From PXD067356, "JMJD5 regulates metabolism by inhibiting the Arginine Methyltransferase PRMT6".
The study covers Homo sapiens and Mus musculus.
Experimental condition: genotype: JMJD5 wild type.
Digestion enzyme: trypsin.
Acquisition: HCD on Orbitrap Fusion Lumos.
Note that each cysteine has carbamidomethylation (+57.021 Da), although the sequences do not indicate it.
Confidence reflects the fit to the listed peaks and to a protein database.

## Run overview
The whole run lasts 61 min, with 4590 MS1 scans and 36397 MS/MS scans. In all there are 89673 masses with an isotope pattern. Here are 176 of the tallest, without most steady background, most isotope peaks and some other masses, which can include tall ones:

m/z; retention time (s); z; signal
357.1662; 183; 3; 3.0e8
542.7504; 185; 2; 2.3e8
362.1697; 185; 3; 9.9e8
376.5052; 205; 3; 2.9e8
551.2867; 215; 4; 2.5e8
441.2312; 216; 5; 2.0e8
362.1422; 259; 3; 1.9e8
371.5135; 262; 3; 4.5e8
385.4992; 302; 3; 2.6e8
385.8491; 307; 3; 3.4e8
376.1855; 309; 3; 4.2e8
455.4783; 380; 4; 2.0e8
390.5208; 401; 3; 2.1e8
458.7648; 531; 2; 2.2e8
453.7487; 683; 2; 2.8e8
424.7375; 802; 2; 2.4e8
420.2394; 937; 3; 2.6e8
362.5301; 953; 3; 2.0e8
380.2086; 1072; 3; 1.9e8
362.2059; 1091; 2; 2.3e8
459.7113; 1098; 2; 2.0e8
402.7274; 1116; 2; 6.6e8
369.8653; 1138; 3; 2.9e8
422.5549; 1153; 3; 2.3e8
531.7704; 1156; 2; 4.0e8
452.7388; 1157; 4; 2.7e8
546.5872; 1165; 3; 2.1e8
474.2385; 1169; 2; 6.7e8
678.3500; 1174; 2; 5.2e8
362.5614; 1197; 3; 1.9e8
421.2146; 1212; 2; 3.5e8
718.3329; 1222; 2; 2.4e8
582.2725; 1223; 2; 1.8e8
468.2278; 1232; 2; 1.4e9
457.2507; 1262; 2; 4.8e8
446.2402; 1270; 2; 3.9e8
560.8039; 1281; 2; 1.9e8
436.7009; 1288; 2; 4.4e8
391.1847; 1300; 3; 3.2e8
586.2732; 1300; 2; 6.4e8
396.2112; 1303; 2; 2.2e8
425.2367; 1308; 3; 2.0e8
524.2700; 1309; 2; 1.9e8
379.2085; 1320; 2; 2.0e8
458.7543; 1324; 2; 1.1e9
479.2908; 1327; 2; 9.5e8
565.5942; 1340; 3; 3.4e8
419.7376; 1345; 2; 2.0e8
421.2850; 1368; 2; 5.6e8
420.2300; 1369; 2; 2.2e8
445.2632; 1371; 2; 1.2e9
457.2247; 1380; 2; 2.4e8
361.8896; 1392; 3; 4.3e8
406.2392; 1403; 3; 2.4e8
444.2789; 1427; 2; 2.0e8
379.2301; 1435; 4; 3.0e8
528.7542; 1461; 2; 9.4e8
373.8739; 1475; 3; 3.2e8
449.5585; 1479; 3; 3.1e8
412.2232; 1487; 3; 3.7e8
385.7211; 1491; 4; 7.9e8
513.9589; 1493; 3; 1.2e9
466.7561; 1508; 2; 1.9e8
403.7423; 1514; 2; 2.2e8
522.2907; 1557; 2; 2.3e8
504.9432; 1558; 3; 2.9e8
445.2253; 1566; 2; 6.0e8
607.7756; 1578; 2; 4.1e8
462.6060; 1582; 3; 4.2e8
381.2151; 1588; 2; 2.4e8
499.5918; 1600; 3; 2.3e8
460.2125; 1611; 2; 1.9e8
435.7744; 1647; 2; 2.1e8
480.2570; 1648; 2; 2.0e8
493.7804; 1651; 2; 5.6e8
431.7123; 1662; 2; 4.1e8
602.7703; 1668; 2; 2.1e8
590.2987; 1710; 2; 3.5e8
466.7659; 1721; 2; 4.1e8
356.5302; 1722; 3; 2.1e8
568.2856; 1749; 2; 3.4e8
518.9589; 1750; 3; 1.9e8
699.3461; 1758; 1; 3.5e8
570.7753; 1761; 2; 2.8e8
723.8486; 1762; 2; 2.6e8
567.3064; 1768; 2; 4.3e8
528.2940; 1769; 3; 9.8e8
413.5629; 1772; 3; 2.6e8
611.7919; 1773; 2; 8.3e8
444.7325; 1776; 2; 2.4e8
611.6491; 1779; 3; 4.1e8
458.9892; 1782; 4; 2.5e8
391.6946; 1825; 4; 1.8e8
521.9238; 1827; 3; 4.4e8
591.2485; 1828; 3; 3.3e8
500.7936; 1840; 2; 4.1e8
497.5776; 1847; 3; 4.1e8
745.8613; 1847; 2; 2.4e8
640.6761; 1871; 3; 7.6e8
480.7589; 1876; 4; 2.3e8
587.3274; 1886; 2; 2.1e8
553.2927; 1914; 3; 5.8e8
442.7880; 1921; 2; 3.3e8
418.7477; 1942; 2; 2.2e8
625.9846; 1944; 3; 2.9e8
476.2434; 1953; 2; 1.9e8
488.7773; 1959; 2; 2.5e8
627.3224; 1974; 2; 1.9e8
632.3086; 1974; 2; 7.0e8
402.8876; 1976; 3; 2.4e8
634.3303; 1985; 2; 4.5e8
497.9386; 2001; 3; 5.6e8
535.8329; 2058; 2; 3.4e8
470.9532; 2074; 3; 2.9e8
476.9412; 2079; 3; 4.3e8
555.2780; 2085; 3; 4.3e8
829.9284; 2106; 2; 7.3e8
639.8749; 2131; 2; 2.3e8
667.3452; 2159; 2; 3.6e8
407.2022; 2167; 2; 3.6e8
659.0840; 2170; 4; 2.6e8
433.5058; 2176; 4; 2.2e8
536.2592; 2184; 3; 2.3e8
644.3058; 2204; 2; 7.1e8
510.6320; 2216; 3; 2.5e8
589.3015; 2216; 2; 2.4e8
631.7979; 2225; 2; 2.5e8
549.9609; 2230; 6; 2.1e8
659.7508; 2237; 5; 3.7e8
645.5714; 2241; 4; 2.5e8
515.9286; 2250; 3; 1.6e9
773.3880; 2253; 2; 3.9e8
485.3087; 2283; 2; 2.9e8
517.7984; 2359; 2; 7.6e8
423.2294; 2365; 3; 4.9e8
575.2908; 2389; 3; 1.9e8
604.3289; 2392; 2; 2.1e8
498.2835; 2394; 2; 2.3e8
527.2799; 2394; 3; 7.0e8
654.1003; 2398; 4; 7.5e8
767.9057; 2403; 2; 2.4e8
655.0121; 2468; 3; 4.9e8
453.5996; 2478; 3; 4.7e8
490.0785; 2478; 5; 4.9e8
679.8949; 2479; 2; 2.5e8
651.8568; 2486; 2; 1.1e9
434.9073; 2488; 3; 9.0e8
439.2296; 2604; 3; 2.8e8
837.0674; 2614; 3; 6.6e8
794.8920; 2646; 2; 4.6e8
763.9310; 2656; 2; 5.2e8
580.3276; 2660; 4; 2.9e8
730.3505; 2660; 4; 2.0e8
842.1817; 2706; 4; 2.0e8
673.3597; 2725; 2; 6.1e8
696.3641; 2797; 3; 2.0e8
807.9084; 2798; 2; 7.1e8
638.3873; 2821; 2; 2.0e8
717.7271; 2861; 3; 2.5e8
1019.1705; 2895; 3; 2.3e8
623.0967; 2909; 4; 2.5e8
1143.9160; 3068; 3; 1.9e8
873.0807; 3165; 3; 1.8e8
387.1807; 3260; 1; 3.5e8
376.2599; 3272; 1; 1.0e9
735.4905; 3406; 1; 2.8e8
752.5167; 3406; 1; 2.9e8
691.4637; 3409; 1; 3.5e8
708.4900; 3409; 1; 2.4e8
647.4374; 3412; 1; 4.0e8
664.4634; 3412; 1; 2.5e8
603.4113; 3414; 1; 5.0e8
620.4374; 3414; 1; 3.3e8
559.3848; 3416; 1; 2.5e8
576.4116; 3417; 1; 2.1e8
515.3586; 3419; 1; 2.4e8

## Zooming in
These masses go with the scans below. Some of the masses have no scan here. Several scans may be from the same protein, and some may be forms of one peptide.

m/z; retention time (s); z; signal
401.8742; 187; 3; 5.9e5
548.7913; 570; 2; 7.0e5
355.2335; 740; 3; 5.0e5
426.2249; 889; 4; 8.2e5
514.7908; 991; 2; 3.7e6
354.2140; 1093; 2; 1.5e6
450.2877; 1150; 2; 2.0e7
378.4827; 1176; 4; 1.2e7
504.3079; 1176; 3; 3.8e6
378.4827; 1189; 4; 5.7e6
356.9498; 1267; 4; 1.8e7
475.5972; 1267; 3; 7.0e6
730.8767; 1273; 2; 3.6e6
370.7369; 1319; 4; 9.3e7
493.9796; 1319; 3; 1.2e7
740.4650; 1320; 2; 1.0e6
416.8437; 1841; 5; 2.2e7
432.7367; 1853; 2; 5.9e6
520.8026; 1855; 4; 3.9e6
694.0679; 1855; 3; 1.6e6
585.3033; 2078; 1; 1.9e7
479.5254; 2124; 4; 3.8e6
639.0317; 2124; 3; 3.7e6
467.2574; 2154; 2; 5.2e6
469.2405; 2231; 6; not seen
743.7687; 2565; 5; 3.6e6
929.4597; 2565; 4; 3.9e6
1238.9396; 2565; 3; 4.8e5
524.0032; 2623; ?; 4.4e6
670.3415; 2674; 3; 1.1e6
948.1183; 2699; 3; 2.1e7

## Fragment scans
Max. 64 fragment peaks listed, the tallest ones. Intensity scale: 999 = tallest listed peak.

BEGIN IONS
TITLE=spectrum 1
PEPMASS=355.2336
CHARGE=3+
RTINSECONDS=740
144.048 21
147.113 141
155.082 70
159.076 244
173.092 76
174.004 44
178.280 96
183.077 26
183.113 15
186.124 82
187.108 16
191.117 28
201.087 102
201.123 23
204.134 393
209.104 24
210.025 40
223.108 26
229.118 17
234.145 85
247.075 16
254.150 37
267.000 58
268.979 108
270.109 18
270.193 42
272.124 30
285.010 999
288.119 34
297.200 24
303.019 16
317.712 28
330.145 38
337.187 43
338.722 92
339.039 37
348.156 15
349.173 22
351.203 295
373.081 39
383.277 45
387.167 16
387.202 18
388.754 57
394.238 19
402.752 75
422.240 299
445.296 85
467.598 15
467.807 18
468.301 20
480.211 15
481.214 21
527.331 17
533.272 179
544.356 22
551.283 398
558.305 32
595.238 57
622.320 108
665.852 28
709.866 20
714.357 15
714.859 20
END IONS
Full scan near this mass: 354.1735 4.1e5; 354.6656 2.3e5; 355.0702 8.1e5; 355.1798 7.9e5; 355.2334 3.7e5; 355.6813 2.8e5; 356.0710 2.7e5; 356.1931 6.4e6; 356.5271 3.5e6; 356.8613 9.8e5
Assignment: RLLHRQIK
Assignment confidence: 0.90
Assignments: 147.113 = y1; 338.722 = b5^2+; 402.752 = b6^2+; 383.277 = b3; 270.193 = b2; 544.356 = y4; 394.238 = b6-NH3^2+; 527.331 = y4-NH3

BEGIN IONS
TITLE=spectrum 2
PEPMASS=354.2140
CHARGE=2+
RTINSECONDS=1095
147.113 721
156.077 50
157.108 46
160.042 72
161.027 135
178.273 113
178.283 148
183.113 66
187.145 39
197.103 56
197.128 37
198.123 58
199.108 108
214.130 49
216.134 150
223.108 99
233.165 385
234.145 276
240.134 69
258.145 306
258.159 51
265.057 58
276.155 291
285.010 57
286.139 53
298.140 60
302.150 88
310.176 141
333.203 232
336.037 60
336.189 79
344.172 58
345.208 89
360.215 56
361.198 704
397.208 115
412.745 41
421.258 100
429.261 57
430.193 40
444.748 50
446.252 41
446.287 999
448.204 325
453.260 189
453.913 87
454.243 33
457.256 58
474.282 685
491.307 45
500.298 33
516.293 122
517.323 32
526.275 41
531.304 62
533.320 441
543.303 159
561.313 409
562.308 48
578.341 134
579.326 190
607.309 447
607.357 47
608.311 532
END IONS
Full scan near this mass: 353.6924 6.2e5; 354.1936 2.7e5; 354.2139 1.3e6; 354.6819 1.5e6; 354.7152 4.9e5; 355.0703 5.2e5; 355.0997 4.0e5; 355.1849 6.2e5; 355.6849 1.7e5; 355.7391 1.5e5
Assignment: none found

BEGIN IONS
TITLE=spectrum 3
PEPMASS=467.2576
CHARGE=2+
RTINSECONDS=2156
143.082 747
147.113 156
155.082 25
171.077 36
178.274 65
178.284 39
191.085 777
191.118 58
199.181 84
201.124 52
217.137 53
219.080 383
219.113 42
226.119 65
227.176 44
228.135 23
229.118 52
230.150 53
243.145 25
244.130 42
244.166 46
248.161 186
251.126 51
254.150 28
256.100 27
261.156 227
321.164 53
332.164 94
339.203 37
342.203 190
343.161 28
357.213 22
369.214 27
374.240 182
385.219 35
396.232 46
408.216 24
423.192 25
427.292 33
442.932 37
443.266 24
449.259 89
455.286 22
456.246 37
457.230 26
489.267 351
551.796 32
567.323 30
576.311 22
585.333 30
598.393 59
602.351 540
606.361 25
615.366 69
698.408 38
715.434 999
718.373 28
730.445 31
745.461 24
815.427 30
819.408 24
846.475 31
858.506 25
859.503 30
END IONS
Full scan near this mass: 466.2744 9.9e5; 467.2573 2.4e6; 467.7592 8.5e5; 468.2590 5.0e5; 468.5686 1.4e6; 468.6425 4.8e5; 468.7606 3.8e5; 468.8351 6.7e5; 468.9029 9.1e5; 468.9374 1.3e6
Assignment: SMLLDLNK
Assignment confidence: 0.99
Assignments: 715.434 = y6; 191.085 = a2; 602.351 = y5; 219.080 = b2; 489.267 = y4; 261.156 = y2; 342.203 = int LLD; 374.240 = y3; 147.113 = y1; 332.164 = b3; 199.181 = int LL-CO; 229.118 = int LD; 201.124 = int LD-CO; 227.176 = int LL; 244.130 = y2-NH3; 698.408 = y6-NH3; 456.246 = int LDLN; 846.475 = y7; 343.161 = int DLN; 243.145 = y2-H2O; 228.135 = int LN; 455.286 = int LLDL; 357.213 = y3-NH3

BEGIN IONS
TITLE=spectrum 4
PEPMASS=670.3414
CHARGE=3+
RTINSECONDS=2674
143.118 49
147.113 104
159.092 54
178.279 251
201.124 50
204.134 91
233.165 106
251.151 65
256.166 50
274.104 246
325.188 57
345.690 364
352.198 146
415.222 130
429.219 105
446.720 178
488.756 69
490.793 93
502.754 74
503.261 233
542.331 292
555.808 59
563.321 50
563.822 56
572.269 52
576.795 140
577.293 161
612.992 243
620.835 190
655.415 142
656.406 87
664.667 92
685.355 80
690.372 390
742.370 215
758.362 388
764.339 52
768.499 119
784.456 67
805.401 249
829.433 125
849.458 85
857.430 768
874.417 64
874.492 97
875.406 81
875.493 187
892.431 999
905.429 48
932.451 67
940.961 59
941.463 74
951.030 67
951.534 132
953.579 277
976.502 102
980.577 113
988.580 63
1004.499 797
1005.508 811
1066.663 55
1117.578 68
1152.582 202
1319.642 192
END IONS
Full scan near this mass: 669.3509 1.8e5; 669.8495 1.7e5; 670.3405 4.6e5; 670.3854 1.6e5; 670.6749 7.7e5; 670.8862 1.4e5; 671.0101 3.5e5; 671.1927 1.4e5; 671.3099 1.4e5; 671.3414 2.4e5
Assignment: GDGMRGLAVFISDIRNCK
Assignment confidence: 0.99
Assignments: 892.431 = y7; 1005.508 = y8; 1004.499 = b10; 857.430 = b9; 690.372 = y5; 758.362 = b8; 345.690 = y5^2+; 805.401 = y6; 612.992 = y16^3+; 503.261 = y8^2+; 1152.582 = y9; 1319.642 = b13; 446.720 = y7^2+; 577.293 = y4; 576.795 = y9^2+; 829.433 = a9; 429.219 = b9^2+; 147.113 = y1; 976.502 = y17^2+; 664.667 = precursor-NH3^3+; 875.406 = y7-NH3; 502.754 = b10^2+; 1117.578 = b11; 874.417 = y7-H2O; 201.124 = int IS

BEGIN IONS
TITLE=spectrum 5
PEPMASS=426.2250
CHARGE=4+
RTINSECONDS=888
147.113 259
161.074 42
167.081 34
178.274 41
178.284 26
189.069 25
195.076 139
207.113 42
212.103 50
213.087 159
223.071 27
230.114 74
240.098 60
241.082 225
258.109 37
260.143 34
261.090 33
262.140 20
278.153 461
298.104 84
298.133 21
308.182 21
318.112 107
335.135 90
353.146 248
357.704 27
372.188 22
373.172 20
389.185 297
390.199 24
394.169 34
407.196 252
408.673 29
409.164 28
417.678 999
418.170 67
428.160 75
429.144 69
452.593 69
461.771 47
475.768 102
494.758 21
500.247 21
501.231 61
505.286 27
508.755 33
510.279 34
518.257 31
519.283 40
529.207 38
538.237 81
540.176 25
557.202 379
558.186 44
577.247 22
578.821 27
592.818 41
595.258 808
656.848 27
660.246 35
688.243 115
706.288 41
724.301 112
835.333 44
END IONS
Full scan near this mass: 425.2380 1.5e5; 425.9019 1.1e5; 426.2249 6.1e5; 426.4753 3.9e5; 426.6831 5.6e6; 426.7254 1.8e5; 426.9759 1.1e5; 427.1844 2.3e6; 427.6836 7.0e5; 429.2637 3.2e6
Assignment: SRSVQRVHSFQQDK
Assignment confidence: 0.90
Assignments: 147.113 = y1; 475.768 = b8^2+; 501.231 = y4-NH3; 207.113 = b4-NH3^2+; 592.818 = b10^2+; 519.283 = b9^2+; 510.279 = b9-H2O^2+; 518.257 = y4; 656.848 = b11^2+; 357.704 = b6^2+; 390.199 = y3; 372.188 = y3-H2O; 500.247 = y4-H2O; 262.140 = y2; 373.172 = y3-NH3
Another precursor seems to contribute: QEGMEMK, charge 2, m/z 426.68; its peaks: 258.109 = b2; 278.153 = y2; 407.196 = y3; 538.237 = y4; 595.258 = y5; 724.301 = y6

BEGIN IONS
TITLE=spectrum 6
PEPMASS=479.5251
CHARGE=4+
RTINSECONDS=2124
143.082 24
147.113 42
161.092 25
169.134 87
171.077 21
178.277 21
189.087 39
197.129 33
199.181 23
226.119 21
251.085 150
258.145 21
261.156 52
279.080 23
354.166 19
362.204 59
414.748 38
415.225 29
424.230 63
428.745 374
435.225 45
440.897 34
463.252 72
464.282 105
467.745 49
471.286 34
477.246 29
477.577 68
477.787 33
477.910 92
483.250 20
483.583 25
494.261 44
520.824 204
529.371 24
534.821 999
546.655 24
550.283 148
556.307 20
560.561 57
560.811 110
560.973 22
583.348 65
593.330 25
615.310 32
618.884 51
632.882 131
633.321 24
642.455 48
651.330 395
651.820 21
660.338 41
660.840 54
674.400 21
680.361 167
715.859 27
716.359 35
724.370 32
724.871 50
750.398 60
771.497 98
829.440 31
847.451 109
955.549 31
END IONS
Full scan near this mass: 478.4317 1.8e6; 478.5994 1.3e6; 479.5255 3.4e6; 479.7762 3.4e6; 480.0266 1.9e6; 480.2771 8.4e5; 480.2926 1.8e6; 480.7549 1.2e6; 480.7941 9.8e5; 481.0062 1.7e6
Assignment: RIRMGLEVIPVTSTTNK
Assignment confidence: 0.99
Assignments: 534.821 = b9^2+; 651.330 = y6; 428.745 = b7^2+; 550.283 = y5; 632.882 = b11^2+; 847.451 = y8; 169.134 = int PV-CO; 463.252 = y4; 583.348 = b10^2+; 424.230 = y8^2+; 750.398 = y7; 362.204 = y3; 261.156 = y2; 147.113 = y1; 189.087 = int TS; 197.129 = int PV; 955.549 = b8; 829.440 = y8-H2O; 415.225 = y8-H2O^2+; 161.092 = int TS-CO; 633.321 = y6-H2O; 674.400 = b12-H2O^2+; 171.077 = int TS-H2O

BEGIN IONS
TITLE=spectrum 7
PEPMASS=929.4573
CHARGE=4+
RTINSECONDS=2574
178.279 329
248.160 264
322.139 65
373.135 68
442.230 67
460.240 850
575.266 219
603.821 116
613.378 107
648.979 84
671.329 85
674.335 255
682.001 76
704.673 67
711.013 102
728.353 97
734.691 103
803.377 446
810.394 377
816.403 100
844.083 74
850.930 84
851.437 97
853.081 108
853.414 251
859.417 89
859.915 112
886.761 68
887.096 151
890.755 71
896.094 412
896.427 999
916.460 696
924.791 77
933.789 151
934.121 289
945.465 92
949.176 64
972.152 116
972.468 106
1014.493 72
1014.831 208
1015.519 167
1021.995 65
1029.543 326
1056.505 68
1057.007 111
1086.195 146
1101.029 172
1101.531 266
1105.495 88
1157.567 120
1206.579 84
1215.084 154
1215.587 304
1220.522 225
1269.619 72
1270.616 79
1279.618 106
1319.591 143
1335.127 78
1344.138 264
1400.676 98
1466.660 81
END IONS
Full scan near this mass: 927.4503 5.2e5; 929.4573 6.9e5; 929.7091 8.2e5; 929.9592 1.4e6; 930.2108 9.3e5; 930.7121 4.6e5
Assignment: LQEEERERRDNYVPEVSALDQEIIEVDPDTK
Assignment confidence: 0.99
Assignments: 896.427 = b22^3+ iso1; 460.240 = y4; 916.460 = y8; 803.377 = y7; 896.094 = b22^3+; 810.394 = b20^3+; 1029.543 = y9; 1215.587 = b20^2+ iso1; 934.121 = b23^3+ iso1; 1101.531 = b18^2+ iso1; 248.160 = y2; 674.335 = y6; 853.414 = b21^3+ iso1; 575.266 = y5; 1014.831 = b25^3+ iso1; 1101.029 = b18^2+; 1215.084 = b20^2+; 933.789 = b23^3+; 1157.567 = b19^2+; 859.915 = b13^2+ iso1; 1057.007 = b17-NH3^2+; 853.081 = b21^3+; 972.468 = b15^2+; 728.353 = b11^2+; 859.417 = b13^2+; 671.329 = b10^2+; 1206.579 = b20-NH3^2+; 1270.616 = y11-NH3 iso1; 1335.127 = b22-NH3^2+; 1269.619 = y11-NH3; 1014.493 = b25^3+; 1056.505 = b17-H2O^2+; 373.135 = int DQE; 442.230 = y4-H2O; 1021.995 = b16^2+
Another precursor seems to contribute: TGYAFVDCPDESWALK, charge 2, m/z 929.92; its peaks: 322.139 = b3; 945.465 = y8; 1105.495 = y9; 1220.522 = y10; 1319.591 = y11; 1466.660 = y12

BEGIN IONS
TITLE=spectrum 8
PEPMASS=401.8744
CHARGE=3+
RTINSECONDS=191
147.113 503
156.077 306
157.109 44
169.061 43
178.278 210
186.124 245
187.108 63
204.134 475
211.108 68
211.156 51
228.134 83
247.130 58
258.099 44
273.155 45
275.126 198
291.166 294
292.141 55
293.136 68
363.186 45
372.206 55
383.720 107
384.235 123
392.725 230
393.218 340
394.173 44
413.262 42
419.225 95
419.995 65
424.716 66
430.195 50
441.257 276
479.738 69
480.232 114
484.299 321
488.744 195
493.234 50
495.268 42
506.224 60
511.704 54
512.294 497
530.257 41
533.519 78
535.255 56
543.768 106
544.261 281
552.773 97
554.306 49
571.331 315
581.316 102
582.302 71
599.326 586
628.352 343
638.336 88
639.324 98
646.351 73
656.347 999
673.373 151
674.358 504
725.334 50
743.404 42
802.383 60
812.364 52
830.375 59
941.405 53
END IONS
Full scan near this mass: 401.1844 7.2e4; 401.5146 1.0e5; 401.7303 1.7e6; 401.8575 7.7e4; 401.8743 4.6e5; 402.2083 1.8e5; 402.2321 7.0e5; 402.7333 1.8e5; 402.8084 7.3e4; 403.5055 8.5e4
Assignment: VQQGRTGNSEK
Assignment confidence: 0.99
Assignments: 147.113 = y1; 544.261 = y10-NH3^2+; 488.744 = y9^2+; 480.232 = y9-NH3^2+; 543.768 = y10-H2O^2+; 552.773 = y10^2+; 228.134 = b2; 479.738 = y9-H2O^2+; 211.108 = b2-NH3; 424.716 = y8^2+; 363.186 = y3
Another precursor seems to contribute: RVQGASGK, charge 2, m/z 401.73; its peaks: 204.134 = y2; 291.166 = y3; 384.235 = b3; 419.225 = y5; 441.257 = b4; 512.294 = b5; 599.326 = b6; 646.351 = y7; 656.347 = b7

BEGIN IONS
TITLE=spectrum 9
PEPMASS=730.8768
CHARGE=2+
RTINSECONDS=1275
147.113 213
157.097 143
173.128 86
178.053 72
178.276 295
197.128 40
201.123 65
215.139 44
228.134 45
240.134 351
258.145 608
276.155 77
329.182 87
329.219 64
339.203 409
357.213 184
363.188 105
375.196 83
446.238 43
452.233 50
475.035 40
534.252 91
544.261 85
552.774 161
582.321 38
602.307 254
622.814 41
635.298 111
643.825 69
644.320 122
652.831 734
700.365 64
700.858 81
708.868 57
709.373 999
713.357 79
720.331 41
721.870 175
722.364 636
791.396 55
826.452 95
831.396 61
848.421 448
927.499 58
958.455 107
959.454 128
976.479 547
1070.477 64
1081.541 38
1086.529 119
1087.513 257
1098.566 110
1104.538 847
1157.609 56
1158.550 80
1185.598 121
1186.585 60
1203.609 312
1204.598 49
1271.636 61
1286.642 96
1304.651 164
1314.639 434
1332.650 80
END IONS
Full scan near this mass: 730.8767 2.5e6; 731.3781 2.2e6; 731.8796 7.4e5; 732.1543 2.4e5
Compared with scan 8, this peptide measures about 257.14 Da heavier. Shared peaks include that scan's y1, y3 and y10^2+.
Assignment: [+43.0058]-ITVQQGRTGNSEK
Assignment confidence: 0.85
Assignments: 1104.538 = y10; 652.831 = y12^2+; 722.364 = precursor-NH3^2+; 258.145 = b2; 976.479 = y9; 848.421 = y8; 1314.639 = b12; 339.203 = b3-H2O; 240.134 = b2-H2O; 1203.609 = y11; 1087.513 = y10-NH3; 602.307 = y11^2+; 147.113 = y1; 357.213 = b3; 721.870 = precursor-H2O^2+; 1304.651 = y12; 552.774 = y10^2+; 157.097 = b1; 959.454 = y9-NH3; 644.320 = y12-NH3^2+; 1185.598 = b11; 1086.529 = y10-H2O; 635.298 = y6; 1098.566 = b10; 363.188 = y3; 1286.642 = y12-H2O; 826.452 = b7; 534.252 = y5; 329.182 = int TVQ; 173.128 = int TV-CO; 544.261 = y10-NH3^2+; 276.155 = y2; 643.825 = y12-H2O^2+; 201.123 = int TV; 329.219 = a3; 831.396 = y8-NH3; 1186.585 = y11-NH3; 927.499 = b8; 1157.609 = a11; 791.396 = y7; 228.134 = int VQ; 1081.541 = b10-NH3

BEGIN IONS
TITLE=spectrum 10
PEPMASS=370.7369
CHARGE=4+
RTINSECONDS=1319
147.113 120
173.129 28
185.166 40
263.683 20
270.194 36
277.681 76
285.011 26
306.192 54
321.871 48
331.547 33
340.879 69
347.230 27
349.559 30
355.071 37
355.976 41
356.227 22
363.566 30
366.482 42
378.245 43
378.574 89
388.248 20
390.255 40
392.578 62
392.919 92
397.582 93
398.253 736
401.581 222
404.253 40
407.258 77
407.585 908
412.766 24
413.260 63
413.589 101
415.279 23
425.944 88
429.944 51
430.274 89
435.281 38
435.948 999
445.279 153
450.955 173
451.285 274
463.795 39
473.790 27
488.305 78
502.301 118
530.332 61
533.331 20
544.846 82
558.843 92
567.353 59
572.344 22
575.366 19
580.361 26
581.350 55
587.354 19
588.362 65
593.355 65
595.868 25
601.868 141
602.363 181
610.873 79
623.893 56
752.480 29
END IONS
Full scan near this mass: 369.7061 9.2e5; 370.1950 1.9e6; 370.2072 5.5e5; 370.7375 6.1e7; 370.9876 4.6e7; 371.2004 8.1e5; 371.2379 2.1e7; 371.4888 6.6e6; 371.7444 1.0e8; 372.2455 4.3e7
Assignment: RIQRGPVRGISIK
Assignment confidence: 0.99
Assignments: 407.585 = b11^3+; 398.253 = b3; 602.363 = b11-NH3^2+; 445.279 = b12^3+; 601.868 = b11-H2O^2+; 147.113 = y1; 502.301 = b9-NH3^2+; 558.843 = b10-NH3^2+; 378.574 = b10^3+; 610.873 = b11^2+; 277.681 = b4^2+; 340.879 = b9^3+; 567.353 = b10^2+; 306.192 = b5^2+; 321.871 = b8^3+; 378.245 = y7-NH3^2+; 366.482 = precursor-NH3^4+; 404.253 = b7^2+; 463.795 = y9^2+; 435.281 = y8^2+; 270.194 = b2; 347.230 = y3; 473.790 = b8-NH3^2+; 533.331 = y10-NH3^2+

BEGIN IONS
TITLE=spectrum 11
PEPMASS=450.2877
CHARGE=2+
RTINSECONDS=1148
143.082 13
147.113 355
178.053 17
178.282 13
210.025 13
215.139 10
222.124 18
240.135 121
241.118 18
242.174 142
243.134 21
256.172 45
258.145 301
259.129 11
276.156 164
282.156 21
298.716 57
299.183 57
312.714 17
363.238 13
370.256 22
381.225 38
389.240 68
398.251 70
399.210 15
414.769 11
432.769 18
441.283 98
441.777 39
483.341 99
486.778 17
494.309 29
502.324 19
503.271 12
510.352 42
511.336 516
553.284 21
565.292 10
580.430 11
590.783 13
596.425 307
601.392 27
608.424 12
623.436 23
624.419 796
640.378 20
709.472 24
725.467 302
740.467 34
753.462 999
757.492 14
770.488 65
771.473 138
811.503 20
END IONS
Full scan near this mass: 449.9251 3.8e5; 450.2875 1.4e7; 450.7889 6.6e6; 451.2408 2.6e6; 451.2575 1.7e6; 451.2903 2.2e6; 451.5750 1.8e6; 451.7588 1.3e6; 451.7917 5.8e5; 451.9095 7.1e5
Assignment: AARVIIEK
Assignment confidence: 0.99
Assignments: 753.462 = b7; 624.419 = b6; 511.336 = b5; 147.113 = y1; 596.425 = a6; 725.467 = a7; 258.145 = y2-H2O; 276.156 = y2; 483.341 = a5; 441.283 = precursor-H2O^2+; 398.251 = b4; 389.240 = y3; 299.183 = b3; 256.172 = b5^2+; 441.777 = precursor-NH3^2+; 381.225 = b4-NH3; 740.467 = y6-NH3; 494.309 = b5-NH3; 601.392 = y5; 370.256 = a4; 282.156 = b3-NH3; 243.134 = int IE; 811.503 = y7-NH3; 502.324 = y4; 312.714 = b6^2+; 757.492 = y6; 143.082 = b2; 414.769 = y7^2+; 259.129 = y2-NH3; 215.139 = int IE-CO

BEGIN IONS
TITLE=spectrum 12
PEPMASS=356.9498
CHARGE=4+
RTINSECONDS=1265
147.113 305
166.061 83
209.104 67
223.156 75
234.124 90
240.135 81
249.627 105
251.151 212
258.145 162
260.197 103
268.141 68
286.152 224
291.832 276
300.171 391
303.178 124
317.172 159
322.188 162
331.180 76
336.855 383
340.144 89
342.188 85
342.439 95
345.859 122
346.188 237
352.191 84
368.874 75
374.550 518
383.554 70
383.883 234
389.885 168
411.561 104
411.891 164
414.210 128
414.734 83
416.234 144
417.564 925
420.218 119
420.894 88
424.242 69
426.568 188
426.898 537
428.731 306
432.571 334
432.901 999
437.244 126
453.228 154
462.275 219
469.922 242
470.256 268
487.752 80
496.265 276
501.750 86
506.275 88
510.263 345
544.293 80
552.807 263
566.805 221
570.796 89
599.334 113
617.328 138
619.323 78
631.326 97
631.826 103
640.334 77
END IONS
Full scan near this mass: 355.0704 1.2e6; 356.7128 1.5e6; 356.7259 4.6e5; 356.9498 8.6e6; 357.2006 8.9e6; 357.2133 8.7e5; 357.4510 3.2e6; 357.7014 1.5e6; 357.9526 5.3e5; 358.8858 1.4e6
Assignment: REQFRRYLEK
Assignment confidence: 0.98
Assignments: 426.898 = b9^3+; 510.263 = b7-NH3^2+; 428.731 = b6-NH3^2+; 147.113 = y1; 291.832 = b6^3+; 346.188 = b7^3+; 383.883 = b8^3+; 286.152 = b2; 566.805 = b8-NH3^2+; 258.145 = y2-H2O; 414.210 = b3; 437.244 = b6^2+; 631.826 = b9-NH3^2+ iso1; 631.326 = b9-NH3^2+; 424.242 = y6-NH3^2+; 268.141 = b2-H2O

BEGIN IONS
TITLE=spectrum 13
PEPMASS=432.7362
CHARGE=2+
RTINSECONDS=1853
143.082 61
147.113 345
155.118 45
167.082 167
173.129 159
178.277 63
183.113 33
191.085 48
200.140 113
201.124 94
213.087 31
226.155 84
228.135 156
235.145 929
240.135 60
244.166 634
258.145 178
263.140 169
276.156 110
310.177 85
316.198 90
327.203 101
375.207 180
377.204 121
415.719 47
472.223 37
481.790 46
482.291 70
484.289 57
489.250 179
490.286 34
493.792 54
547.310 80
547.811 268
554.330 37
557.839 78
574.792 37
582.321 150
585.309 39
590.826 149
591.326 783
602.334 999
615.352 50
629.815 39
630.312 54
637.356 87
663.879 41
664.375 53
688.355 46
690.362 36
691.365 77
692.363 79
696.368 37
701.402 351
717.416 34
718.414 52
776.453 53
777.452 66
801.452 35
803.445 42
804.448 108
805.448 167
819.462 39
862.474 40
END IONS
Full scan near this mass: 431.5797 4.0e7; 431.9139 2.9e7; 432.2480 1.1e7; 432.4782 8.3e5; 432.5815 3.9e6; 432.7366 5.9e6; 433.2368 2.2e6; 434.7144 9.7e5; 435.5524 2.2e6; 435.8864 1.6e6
Assignment: YVINMPK
Assignment confidence: 0.99
Assignments: 602.334 = y5; 235.145 = a2; 244.166 = y2; 701.402 = y6; 147.113 = y1; 375.207 = y3; 489.250 = y4; 263.140 = b2; 228.135 = int IN; 200.140 = int IN-CO; 327.203 = int VIN; 226.155 = y2-H2O; 585.309 = y5-NH3; 472.223 = y4-NH3

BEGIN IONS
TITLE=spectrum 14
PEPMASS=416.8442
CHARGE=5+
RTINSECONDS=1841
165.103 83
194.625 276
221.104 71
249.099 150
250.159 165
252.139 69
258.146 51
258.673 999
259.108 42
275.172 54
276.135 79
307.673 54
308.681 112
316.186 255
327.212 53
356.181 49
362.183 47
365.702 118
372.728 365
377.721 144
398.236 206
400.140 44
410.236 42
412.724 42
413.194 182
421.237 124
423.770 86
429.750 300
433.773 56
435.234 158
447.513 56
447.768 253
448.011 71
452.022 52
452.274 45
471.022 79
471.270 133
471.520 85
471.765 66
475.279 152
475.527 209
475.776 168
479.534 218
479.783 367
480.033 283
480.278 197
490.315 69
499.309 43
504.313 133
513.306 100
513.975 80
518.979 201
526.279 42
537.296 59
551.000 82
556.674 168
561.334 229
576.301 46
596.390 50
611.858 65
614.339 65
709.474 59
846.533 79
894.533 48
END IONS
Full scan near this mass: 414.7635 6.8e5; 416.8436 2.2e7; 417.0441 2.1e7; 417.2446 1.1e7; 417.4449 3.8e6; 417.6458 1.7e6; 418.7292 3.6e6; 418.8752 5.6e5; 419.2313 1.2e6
Assignment: FQHILRVLNTNIDGRRK
Assignment confidence: 0.99
Assignments: 258.673 = y4^2+; 372.728 = y6^2+; 429.750 = y7^2+; 316.186 = y5^2+; 447.768 = b7^2+; 561.334 = b9^2+; 398.236 = b6^2+; 518.979 = y13^3+; 480.278 = y8^2+; 413.194 = b3; 556.674 = y14^3+; 250.159 = y4-NH3^2+; 471.270 = y8-H2O^2+; 504.313 = b8^2+; 421.237 = y7-NH3^2+; 276.135 = b2; 471.765 = y8-NH3^2+; 614.339 = y5-NH3; 611.858 = b10^2+; 537.296 = y9^2+; 307.673 = y5-NH3^2+; 894.533 = b7; 499.309 = y4-NH3; 259.108 = b2-NH3; 526.279 = b4

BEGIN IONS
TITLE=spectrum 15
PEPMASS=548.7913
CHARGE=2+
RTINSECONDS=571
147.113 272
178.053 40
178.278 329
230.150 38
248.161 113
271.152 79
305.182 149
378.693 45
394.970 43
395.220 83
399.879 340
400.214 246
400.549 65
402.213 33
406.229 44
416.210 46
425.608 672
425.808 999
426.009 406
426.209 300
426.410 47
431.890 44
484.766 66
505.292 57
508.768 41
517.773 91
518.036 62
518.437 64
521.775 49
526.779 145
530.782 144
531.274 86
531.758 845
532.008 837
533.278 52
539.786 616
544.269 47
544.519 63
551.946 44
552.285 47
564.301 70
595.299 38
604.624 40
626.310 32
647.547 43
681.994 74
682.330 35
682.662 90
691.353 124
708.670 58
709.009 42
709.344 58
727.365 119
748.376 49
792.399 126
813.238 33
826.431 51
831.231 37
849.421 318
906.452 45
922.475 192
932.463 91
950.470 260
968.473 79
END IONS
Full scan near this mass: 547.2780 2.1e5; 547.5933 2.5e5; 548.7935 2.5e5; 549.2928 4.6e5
Assignment: GGRVYGTTGTK
Assignment confidence: 0.99
Assignments: 539.786 = precursor-H2O^2+; 849.421 = b9; 147.113 = y1; 950.470 = b10; 922.475 = a10; 305.182 = y3; 792.399 = b8; 691.353 = b7; 727.365 = y7; 248.161 = y2; 932.463 = b10-H2O; 271.152 = b3; 564.301 = y6; 505.292 = a5; 533.278 = b5; 826.431 = y8; 416.210 = b9-H2O^2+; 406.229 = y4; 230.150 = y2-H2O

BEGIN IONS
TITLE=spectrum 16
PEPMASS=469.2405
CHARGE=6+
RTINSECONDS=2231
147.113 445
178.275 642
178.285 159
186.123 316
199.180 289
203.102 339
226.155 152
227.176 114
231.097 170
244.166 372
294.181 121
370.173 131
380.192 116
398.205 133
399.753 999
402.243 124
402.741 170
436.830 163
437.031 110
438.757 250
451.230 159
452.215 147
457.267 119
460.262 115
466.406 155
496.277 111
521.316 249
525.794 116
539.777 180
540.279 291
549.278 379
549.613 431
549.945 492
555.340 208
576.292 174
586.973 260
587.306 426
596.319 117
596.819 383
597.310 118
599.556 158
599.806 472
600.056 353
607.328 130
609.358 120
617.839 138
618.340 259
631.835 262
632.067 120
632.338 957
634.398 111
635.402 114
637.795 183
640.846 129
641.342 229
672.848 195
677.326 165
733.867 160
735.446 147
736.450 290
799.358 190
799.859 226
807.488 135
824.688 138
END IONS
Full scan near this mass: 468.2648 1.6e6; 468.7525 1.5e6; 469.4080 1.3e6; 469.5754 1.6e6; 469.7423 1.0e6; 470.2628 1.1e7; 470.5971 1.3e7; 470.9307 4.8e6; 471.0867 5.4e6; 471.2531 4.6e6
Assignment: GKTESEAREIEHVMYHDWRLVPK
Assignment confidence: 0.90
Assignments: 399.753 = y6^2+; 147.113 = y1; 244.166 = y2; 186.123 = b2; 555.340 = int WRLV; 672.848 = y10^2+; 733.867 = b13^2+; 466.406 = precursor-NH3^6+; 226.155 = y2-H2O; 398.205 = b4-H2O; 607.328 = y9^2+; 457.267 = y7^2+; 380.192 = int IEH; 525.794 = y8^2+

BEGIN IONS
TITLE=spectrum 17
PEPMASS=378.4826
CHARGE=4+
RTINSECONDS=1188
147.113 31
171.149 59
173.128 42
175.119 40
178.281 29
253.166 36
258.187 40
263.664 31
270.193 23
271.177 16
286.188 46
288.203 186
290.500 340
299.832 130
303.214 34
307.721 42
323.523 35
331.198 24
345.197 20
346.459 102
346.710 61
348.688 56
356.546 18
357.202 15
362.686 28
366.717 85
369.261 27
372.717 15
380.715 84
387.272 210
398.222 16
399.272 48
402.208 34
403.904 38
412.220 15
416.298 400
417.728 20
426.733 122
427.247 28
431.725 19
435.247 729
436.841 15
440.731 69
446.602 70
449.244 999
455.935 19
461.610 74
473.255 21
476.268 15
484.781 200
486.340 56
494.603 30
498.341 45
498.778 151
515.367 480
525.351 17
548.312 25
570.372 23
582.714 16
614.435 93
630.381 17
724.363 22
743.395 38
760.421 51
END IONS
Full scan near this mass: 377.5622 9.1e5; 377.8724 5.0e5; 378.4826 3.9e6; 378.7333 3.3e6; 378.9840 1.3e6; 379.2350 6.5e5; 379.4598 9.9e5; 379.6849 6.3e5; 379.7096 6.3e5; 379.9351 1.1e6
Assignment: GVGRRYAHVVLRK
Assignment confidence: 0.99
Assignments: 449.244 = b8^2+; 515.367 = y4; 416.298 = y3; 498.778 = b9^2+; 299.832 = b8^3+; 614.435 = y5; 380.715 = b7^2+; 440.731 = b8-NH3^2+; 760.421 = b7; 399.272 = y3-NH3; 286.188 = y2-NH3; 498.341 = y4-NH3; 307.721 = y5^2+; 258.187 = y4^2+; 743.395 = b7-NH3; 303.214 = y2; 147.113 = y1; 263.664 = b5^2+; 369.261 = int VLR; 548.312 = b10^2+; 270.193 = int LR; 345.197 = b6^2+

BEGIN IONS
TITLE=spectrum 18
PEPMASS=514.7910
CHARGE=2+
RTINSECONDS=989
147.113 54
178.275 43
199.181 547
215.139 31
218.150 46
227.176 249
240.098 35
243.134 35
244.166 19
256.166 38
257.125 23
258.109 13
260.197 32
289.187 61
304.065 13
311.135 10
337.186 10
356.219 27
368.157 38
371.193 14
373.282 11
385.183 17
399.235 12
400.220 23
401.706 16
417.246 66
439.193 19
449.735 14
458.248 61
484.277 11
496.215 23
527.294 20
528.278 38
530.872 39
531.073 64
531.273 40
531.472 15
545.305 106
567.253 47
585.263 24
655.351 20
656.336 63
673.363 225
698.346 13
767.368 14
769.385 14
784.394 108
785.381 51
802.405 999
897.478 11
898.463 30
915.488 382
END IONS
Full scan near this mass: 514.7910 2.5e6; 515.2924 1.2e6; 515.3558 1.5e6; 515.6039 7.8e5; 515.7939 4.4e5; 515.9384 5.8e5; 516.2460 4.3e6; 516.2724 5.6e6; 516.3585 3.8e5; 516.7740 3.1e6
Assignment: ILEQQQAAK
Assignment confidence: 0.99
Assignments: 802.405 = y7; 199.181 = a2; 915.488 = y8; 227.176 = b2; 673.363 = y6; 784.394 = y7-H2O; 545.305 = y5; 417.246 = y4; 656.336 = y6-NH3; 289.187 = y3; 458.248 = y8^2+; 147.113 = y1; 785.381 = y7-NH3; 218.150 = y2; 528.278 = y5-NH3; 240.098 = int EQ-H2O; 243.134 = int LE; 215.139 = int LE-CO; 898.463 = y8-NH3; 356.219 = b3; 257.125 = int QQ; 400.220 = y4-NH3; 385.183 = int QQQ; 401.706 = y7^2+; 371.193 = int LEQ; 449.735 = y8-NH3^2+; 258.109 = int EQ; 399.235 = y4-H2O; 484.277 = b4; 897.478 = y8-H2O; 337.186 = y6^2+

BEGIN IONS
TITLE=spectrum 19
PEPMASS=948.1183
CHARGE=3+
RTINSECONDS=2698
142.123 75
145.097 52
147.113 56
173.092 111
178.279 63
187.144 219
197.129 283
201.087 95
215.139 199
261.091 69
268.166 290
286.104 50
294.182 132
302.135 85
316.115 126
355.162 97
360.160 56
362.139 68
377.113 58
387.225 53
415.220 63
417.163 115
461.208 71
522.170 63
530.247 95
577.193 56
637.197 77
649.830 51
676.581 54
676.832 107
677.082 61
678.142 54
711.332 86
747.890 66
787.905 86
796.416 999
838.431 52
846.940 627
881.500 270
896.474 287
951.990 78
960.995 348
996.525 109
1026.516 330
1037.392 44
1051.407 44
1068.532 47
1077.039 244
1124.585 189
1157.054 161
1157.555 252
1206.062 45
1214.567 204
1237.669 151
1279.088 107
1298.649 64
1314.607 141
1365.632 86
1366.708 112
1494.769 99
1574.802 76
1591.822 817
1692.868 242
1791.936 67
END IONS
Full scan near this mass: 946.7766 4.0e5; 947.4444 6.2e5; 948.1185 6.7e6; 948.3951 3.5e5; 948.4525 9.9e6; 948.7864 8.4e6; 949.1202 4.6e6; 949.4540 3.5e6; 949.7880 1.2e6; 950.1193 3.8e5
Assignment: ITAEDCTMEVTPGAEIQDGRFNLFK
Assignment confidence: 0.99
Assignments: 796.416 = y14^2+; 1591.822 = y14; 846.940 = y15^2+; 960.995 = y17^2+; 1026.516 = y18^2+; 268.166 = b3-H2O; 896.474 = y16^2+; 197.129 = b2-H2O; 881.500 = y7; 1157.555 = y20^2+ iso1; 1077.039 = y19^2+; 1692.868 = y15; 187.144 = a2; 1214.567 = y21^2+; 215.139 = b2; 1124.585 = y9; 1157.054 = y20^2+; 1237.669 = y10; 1314.607 = y23^2+; 294.182 = y2; 316.115 = int AED; 417.163 = int TAED; 1366.708 = y11; 173.092 = int TA; 996.525 = y8; 1279.088 = y22^2+; 1494.769 = y13; 355.162 = int PGAE; 201.087 = int AE; 530.247 = b5; 787.905 = y14-NH3^2+; 302.135 = int TAE; 951.990 = y17-H2O^2+; 1574.802 = y14-NH3; 461.208 = int TMEV; 261.091 = int ME; 362.139 = int TME; 1791.936 = y16; 747.890 = y13^2+; 415.220 = b4; 522.170 = int CTME; 377.113 = int DCT; 147.113 = y1; 360.160 = int MEV; 387.225 = a4; 145.097 = int TA-CO; 838.431 = y15-NH3^2+; 1068.532 = y19-NH3^2+; 1206.062 = y21-NH3^2+; 1051.407 = b9

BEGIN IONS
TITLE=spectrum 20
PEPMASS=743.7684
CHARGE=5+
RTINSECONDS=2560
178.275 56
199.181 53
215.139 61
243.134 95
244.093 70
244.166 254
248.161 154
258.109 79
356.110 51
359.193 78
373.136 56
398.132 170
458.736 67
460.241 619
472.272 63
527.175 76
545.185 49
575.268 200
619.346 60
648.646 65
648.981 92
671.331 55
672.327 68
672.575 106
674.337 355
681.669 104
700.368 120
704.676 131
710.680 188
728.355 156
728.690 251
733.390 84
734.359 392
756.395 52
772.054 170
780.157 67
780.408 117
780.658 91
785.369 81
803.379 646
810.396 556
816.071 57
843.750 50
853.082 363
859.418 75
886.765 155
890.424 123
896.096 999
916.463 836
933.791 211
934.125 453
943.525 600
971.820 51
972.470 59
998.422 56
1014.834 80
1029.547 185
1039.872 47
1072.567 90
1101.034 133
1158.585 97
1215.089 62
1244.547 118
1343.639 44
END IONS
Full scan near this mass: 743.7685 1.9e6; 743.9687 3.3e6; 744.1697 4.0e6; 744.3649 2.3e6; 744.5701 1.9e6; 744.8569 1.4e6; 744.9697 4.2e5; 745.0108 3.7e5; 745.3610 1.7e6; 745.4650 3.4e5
The same neutral mass as scan 7, at another charge and at about the same time. Shared peaks include that scan's b23^3+, y2, y4, y5, y6, y7, y8 and y9.
Assignment: LQEEERERRDNYVPEVSALDQEIIEVDPDTK
Assignment confidence: 0.98
Assignments: 896.096 = b22^3+; 916.463 = y8; 803.379 = y7; 460.241 = y4; 810.396 = b20^3+; 934.125 = b23^3+ iso1; 734.359 = b18^3+; 853.082 = b21^3+; 674.337 = y6; 933.791 = b23^3+; 575.268 = y5; 710.680 = b17^3+; 1029.547 = y9; 772.054 = b19^3+; 728.355 = b11^2+; 248.161 = y2; 1101.034 = b18^2+; 681.669 = b16^3+; 1158.585 = y10; 243.134 = int EI; 648.981 = b15^3+ iso1; 258.109 = int QE; 859.418 = b13^2+; 458.736 = y8^2+; 648.646 = b15^3+; 1215.089 = b20^2+; 215.139 = int EI-CO; 972.470 = b15^2+; 373.136 = int DQE; 671.331 = b10^2+; 1343.639 = b22^2+
Another precursor seems to contribute: EGGGDEPLNFLDPK, charge 2, m/z 744.35; its peaks: 244.093 = b3; 244.166 = y2; 359.193 = y3; 545.185 = b6; 619.346 = y5; 733.390 = y6; 943.525 = y8; 1072.567 = y9; 1244.547 = b12

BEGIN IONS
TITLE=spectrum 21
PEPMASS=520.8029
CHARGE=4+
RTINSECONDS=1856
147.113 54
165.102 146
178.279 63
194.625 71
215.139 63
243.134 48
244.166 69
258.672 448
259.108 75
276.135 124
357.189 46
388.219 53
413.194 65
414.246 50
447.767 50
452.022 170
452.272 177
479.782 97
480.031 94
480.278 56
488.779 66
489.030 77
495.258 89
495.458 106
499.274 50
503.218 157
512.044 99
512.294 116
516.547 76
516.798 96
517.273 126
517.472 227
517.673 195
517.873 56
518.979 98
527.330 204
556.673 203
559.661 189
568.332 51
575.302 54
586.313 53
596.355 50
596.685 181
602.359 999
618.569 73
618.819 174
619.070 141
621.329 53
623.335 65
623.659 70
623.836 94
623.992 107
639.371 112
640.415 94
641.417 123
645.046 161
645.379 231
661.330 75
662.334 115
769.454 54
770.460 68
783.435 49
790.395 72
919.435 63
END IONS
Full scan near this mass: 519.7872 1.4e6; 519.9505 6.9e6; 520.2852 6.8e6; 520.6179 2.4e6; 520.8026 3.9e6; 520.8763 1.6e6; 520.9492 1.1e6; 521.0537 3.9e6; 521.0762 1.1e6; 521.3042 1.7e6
The same neutral mass as scan 14, in a different charge state and at about the same time. Recurring here: scan 14's b2, b3, b7^2+, y4^2+, y8^2+, y13^3+ and y14^3+.
Assignment: FQHILRVLNTNIDGRRK
Assignment confidence: 0.99
Assignments: 602.359 = y15^3+; 258.672 = y4^2+; 645.379 = y16^3+ iso1; 556.673 = y14^3+; 452.272 = y15^4+ iso1; 452.022 = y15^4+; 645.046 = y16^3+; 276.135 = b2; 518.979 = y13^3+; 516.798 = precursor-NH3^4+ iso1; 516.547 = precursor-NH3^4+; 259.108 = b2-NH3; 413.194 = b3; 480.278 = y8^2+; 769.454 = y13-NH3^2+; 147.113 = y1; 447.767 = b7^2+
Another precursor seems to contribute: GRTVIIEQSWGSPK, charge 3, m/z 519.95; its peaks: 244.166 = y2; 388.219 = y4; 414.246 = b4; 527.330 = b5; 640.415 = b6; 661.330 = y6

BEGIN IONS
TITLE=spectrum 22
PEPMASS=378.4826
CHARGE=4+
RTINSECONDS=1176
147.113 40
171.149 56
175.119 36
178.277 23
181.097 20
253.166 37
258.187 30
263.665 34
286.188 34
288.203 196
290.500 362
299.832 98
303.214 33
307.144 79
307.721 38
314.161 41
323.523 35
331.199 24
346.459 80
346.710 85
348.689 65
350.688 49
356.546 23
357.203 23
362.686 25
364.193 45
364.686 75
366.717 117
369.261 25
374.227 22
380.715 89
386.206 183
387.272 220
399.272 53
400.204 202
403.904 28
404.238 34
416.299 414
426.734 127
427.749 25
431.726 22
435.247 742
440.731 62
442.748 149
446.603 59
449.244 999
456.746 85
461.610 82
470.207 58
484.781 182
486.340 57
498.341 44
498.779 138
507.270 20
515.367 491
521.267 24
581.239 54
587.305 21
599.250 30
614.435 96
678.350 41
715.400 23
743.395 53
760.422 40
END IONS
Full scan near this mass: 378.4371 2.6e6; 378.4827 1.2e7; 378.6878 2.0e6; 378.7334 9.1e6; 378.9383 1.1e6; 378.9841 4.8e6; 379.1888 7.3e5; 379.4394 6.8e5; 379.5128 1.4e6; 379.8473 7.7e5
The same precursor as scan 17 and at about the same time. The peaks in common include that scan's b9^2+, y1, y2, y3, y4, y4^2+, y5 and y5^2+.
Assignment: GVGRRYAHVVLRK
Assignment confidence: 0.99
Assignments: 449.244 = b8^2+; 515.367 = y4; 416.299 = y3; 498.779 = b9^2+; 299.832 = b8^3+; 614.435 = y5; 380.715 = b7^2+; 440.731 = b8-NH3^2+; 399.272 = y3-NH3; 743.395 = b7-NH3; 498.341 = y4-NH3; 147.113 = y1; 760.422 = b7; 307.721 = y5^2+; 263.665 = b5^2+; 286.188 = y2-NH3; 303.214 = y2; 258.187 = y4^2+; 369.261 = int VLR; 374.227 = precursor-NH3^4+

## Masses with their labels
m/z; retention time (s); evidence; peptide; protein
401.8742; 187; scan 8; VQQGRTGNSEK; FIP1L1
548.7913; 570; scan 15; GGRVYGTTGTK; FIP1L1
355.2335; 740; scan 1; RLLHRQIK; TICRR
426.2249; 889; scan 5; SRSVQRVHSFQQDK; TICRR
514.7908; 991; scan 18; ILEQQQAAK; C19orf47 (or a close relative)
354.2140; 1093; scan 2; unlabelled; -
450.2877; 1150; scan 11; AARVIIEK; RPS17
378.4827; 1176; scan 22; GVGRRYAHVVLRK; RPS18
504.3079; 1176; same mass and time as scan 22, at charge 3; GVGRRYAHVVLRK; RPS18
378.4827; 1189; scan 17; GVGRRYAHVVLRK; RPS18
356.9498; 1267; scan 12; REQFRRYLEK; MYCBP
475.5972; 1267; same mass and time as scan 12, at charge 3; REQFRRYLEK; MYCBP
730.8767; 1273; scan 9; [+43.0058]-ITVQQGRTGNSEK; a variant or close relative of FIP1L1
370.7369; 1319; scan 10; RIQRGPVRGISIK; RPS17
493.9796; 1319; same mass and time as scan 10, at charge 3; RIQRGPVRGISIK; RPS17
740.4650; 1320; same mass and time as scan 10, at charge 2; RIQRGPVRGISIK; RPS17
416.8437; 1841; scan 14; FQHILRVLNTNIDGRRK; RPS18
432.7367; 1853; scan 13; YVINMPK; C19orf47
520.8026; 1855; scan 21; FQHILRVLNTNIDGRRK; RPS18
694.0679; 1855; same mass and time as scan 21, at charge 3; FQHILRVLNTNIDGRRK; RPS18
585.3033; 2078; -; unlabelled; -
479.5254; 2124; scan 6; RIRMGLEVIPVTSTTNK; FIP1L1
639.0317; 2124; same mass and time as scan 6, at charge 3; RIRMGLEVIPVTSTTNK; FIP1L1
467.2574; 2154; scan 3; SMLLDLNK; C19orf47 (or a close relative)
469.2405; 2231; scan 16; GKTESEAREIEHVMYHDWRLVPK; MRPS34
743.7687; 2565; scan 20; LQEEERERRDNYVPEVSALDQEIIEVDPDTK; RPS17
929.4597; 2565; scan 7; LQEEERERRDNYVPEVSALDQEIIEVDPDTK; RPS17
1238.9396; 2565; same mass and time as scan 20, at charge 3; LQEEERERRDNYVPEVSALDQEIIEVDPDTK; RPS17
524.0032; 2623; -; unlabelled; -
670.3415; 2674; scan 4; GDGMRGLAVFISDIRNCK; AP2A1 (or a close relative)
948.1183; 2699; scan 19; ITAEDCTMEVTPGAEIQDGRFNLFK; FIP1L1

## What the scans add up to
- Scans 1 and 5: 2 peptides of Treslin (TICRR, Q7Z2Z1). These scans cover residues 978-985 and 1037-1050 of its 1910 residues.
- Scans 3, 13 and 18: 3 peptides of Uncharacterized protein C19orf47 (C19orf47, Q8N9M1). These scans cover residues 77-84, 211-217 and 226-234 of its 422 residues. 2 of the peptides could also come from a close relative.
- Scans 6, 8, 9, 15 and 19: 5 peptides of Pre-mRNA 3'-end-processing factor FIP1 (FIP1L1, Q6UN15) or of its close relatives.
- Scans 7, 10, 11 and 20: 3 peptides of Small ribosomal subunit protein eS17 (RPS17, P08708). These scans cover residues 12-19 and 60-103 of its 135 residues.
- Scans 14, 17, 21 and 22: 2 peptides of Small ribosomal subunit protein uS13 (RPS18, P62269). These scans cover residues 9-25 and 35-47 of its 152 residues.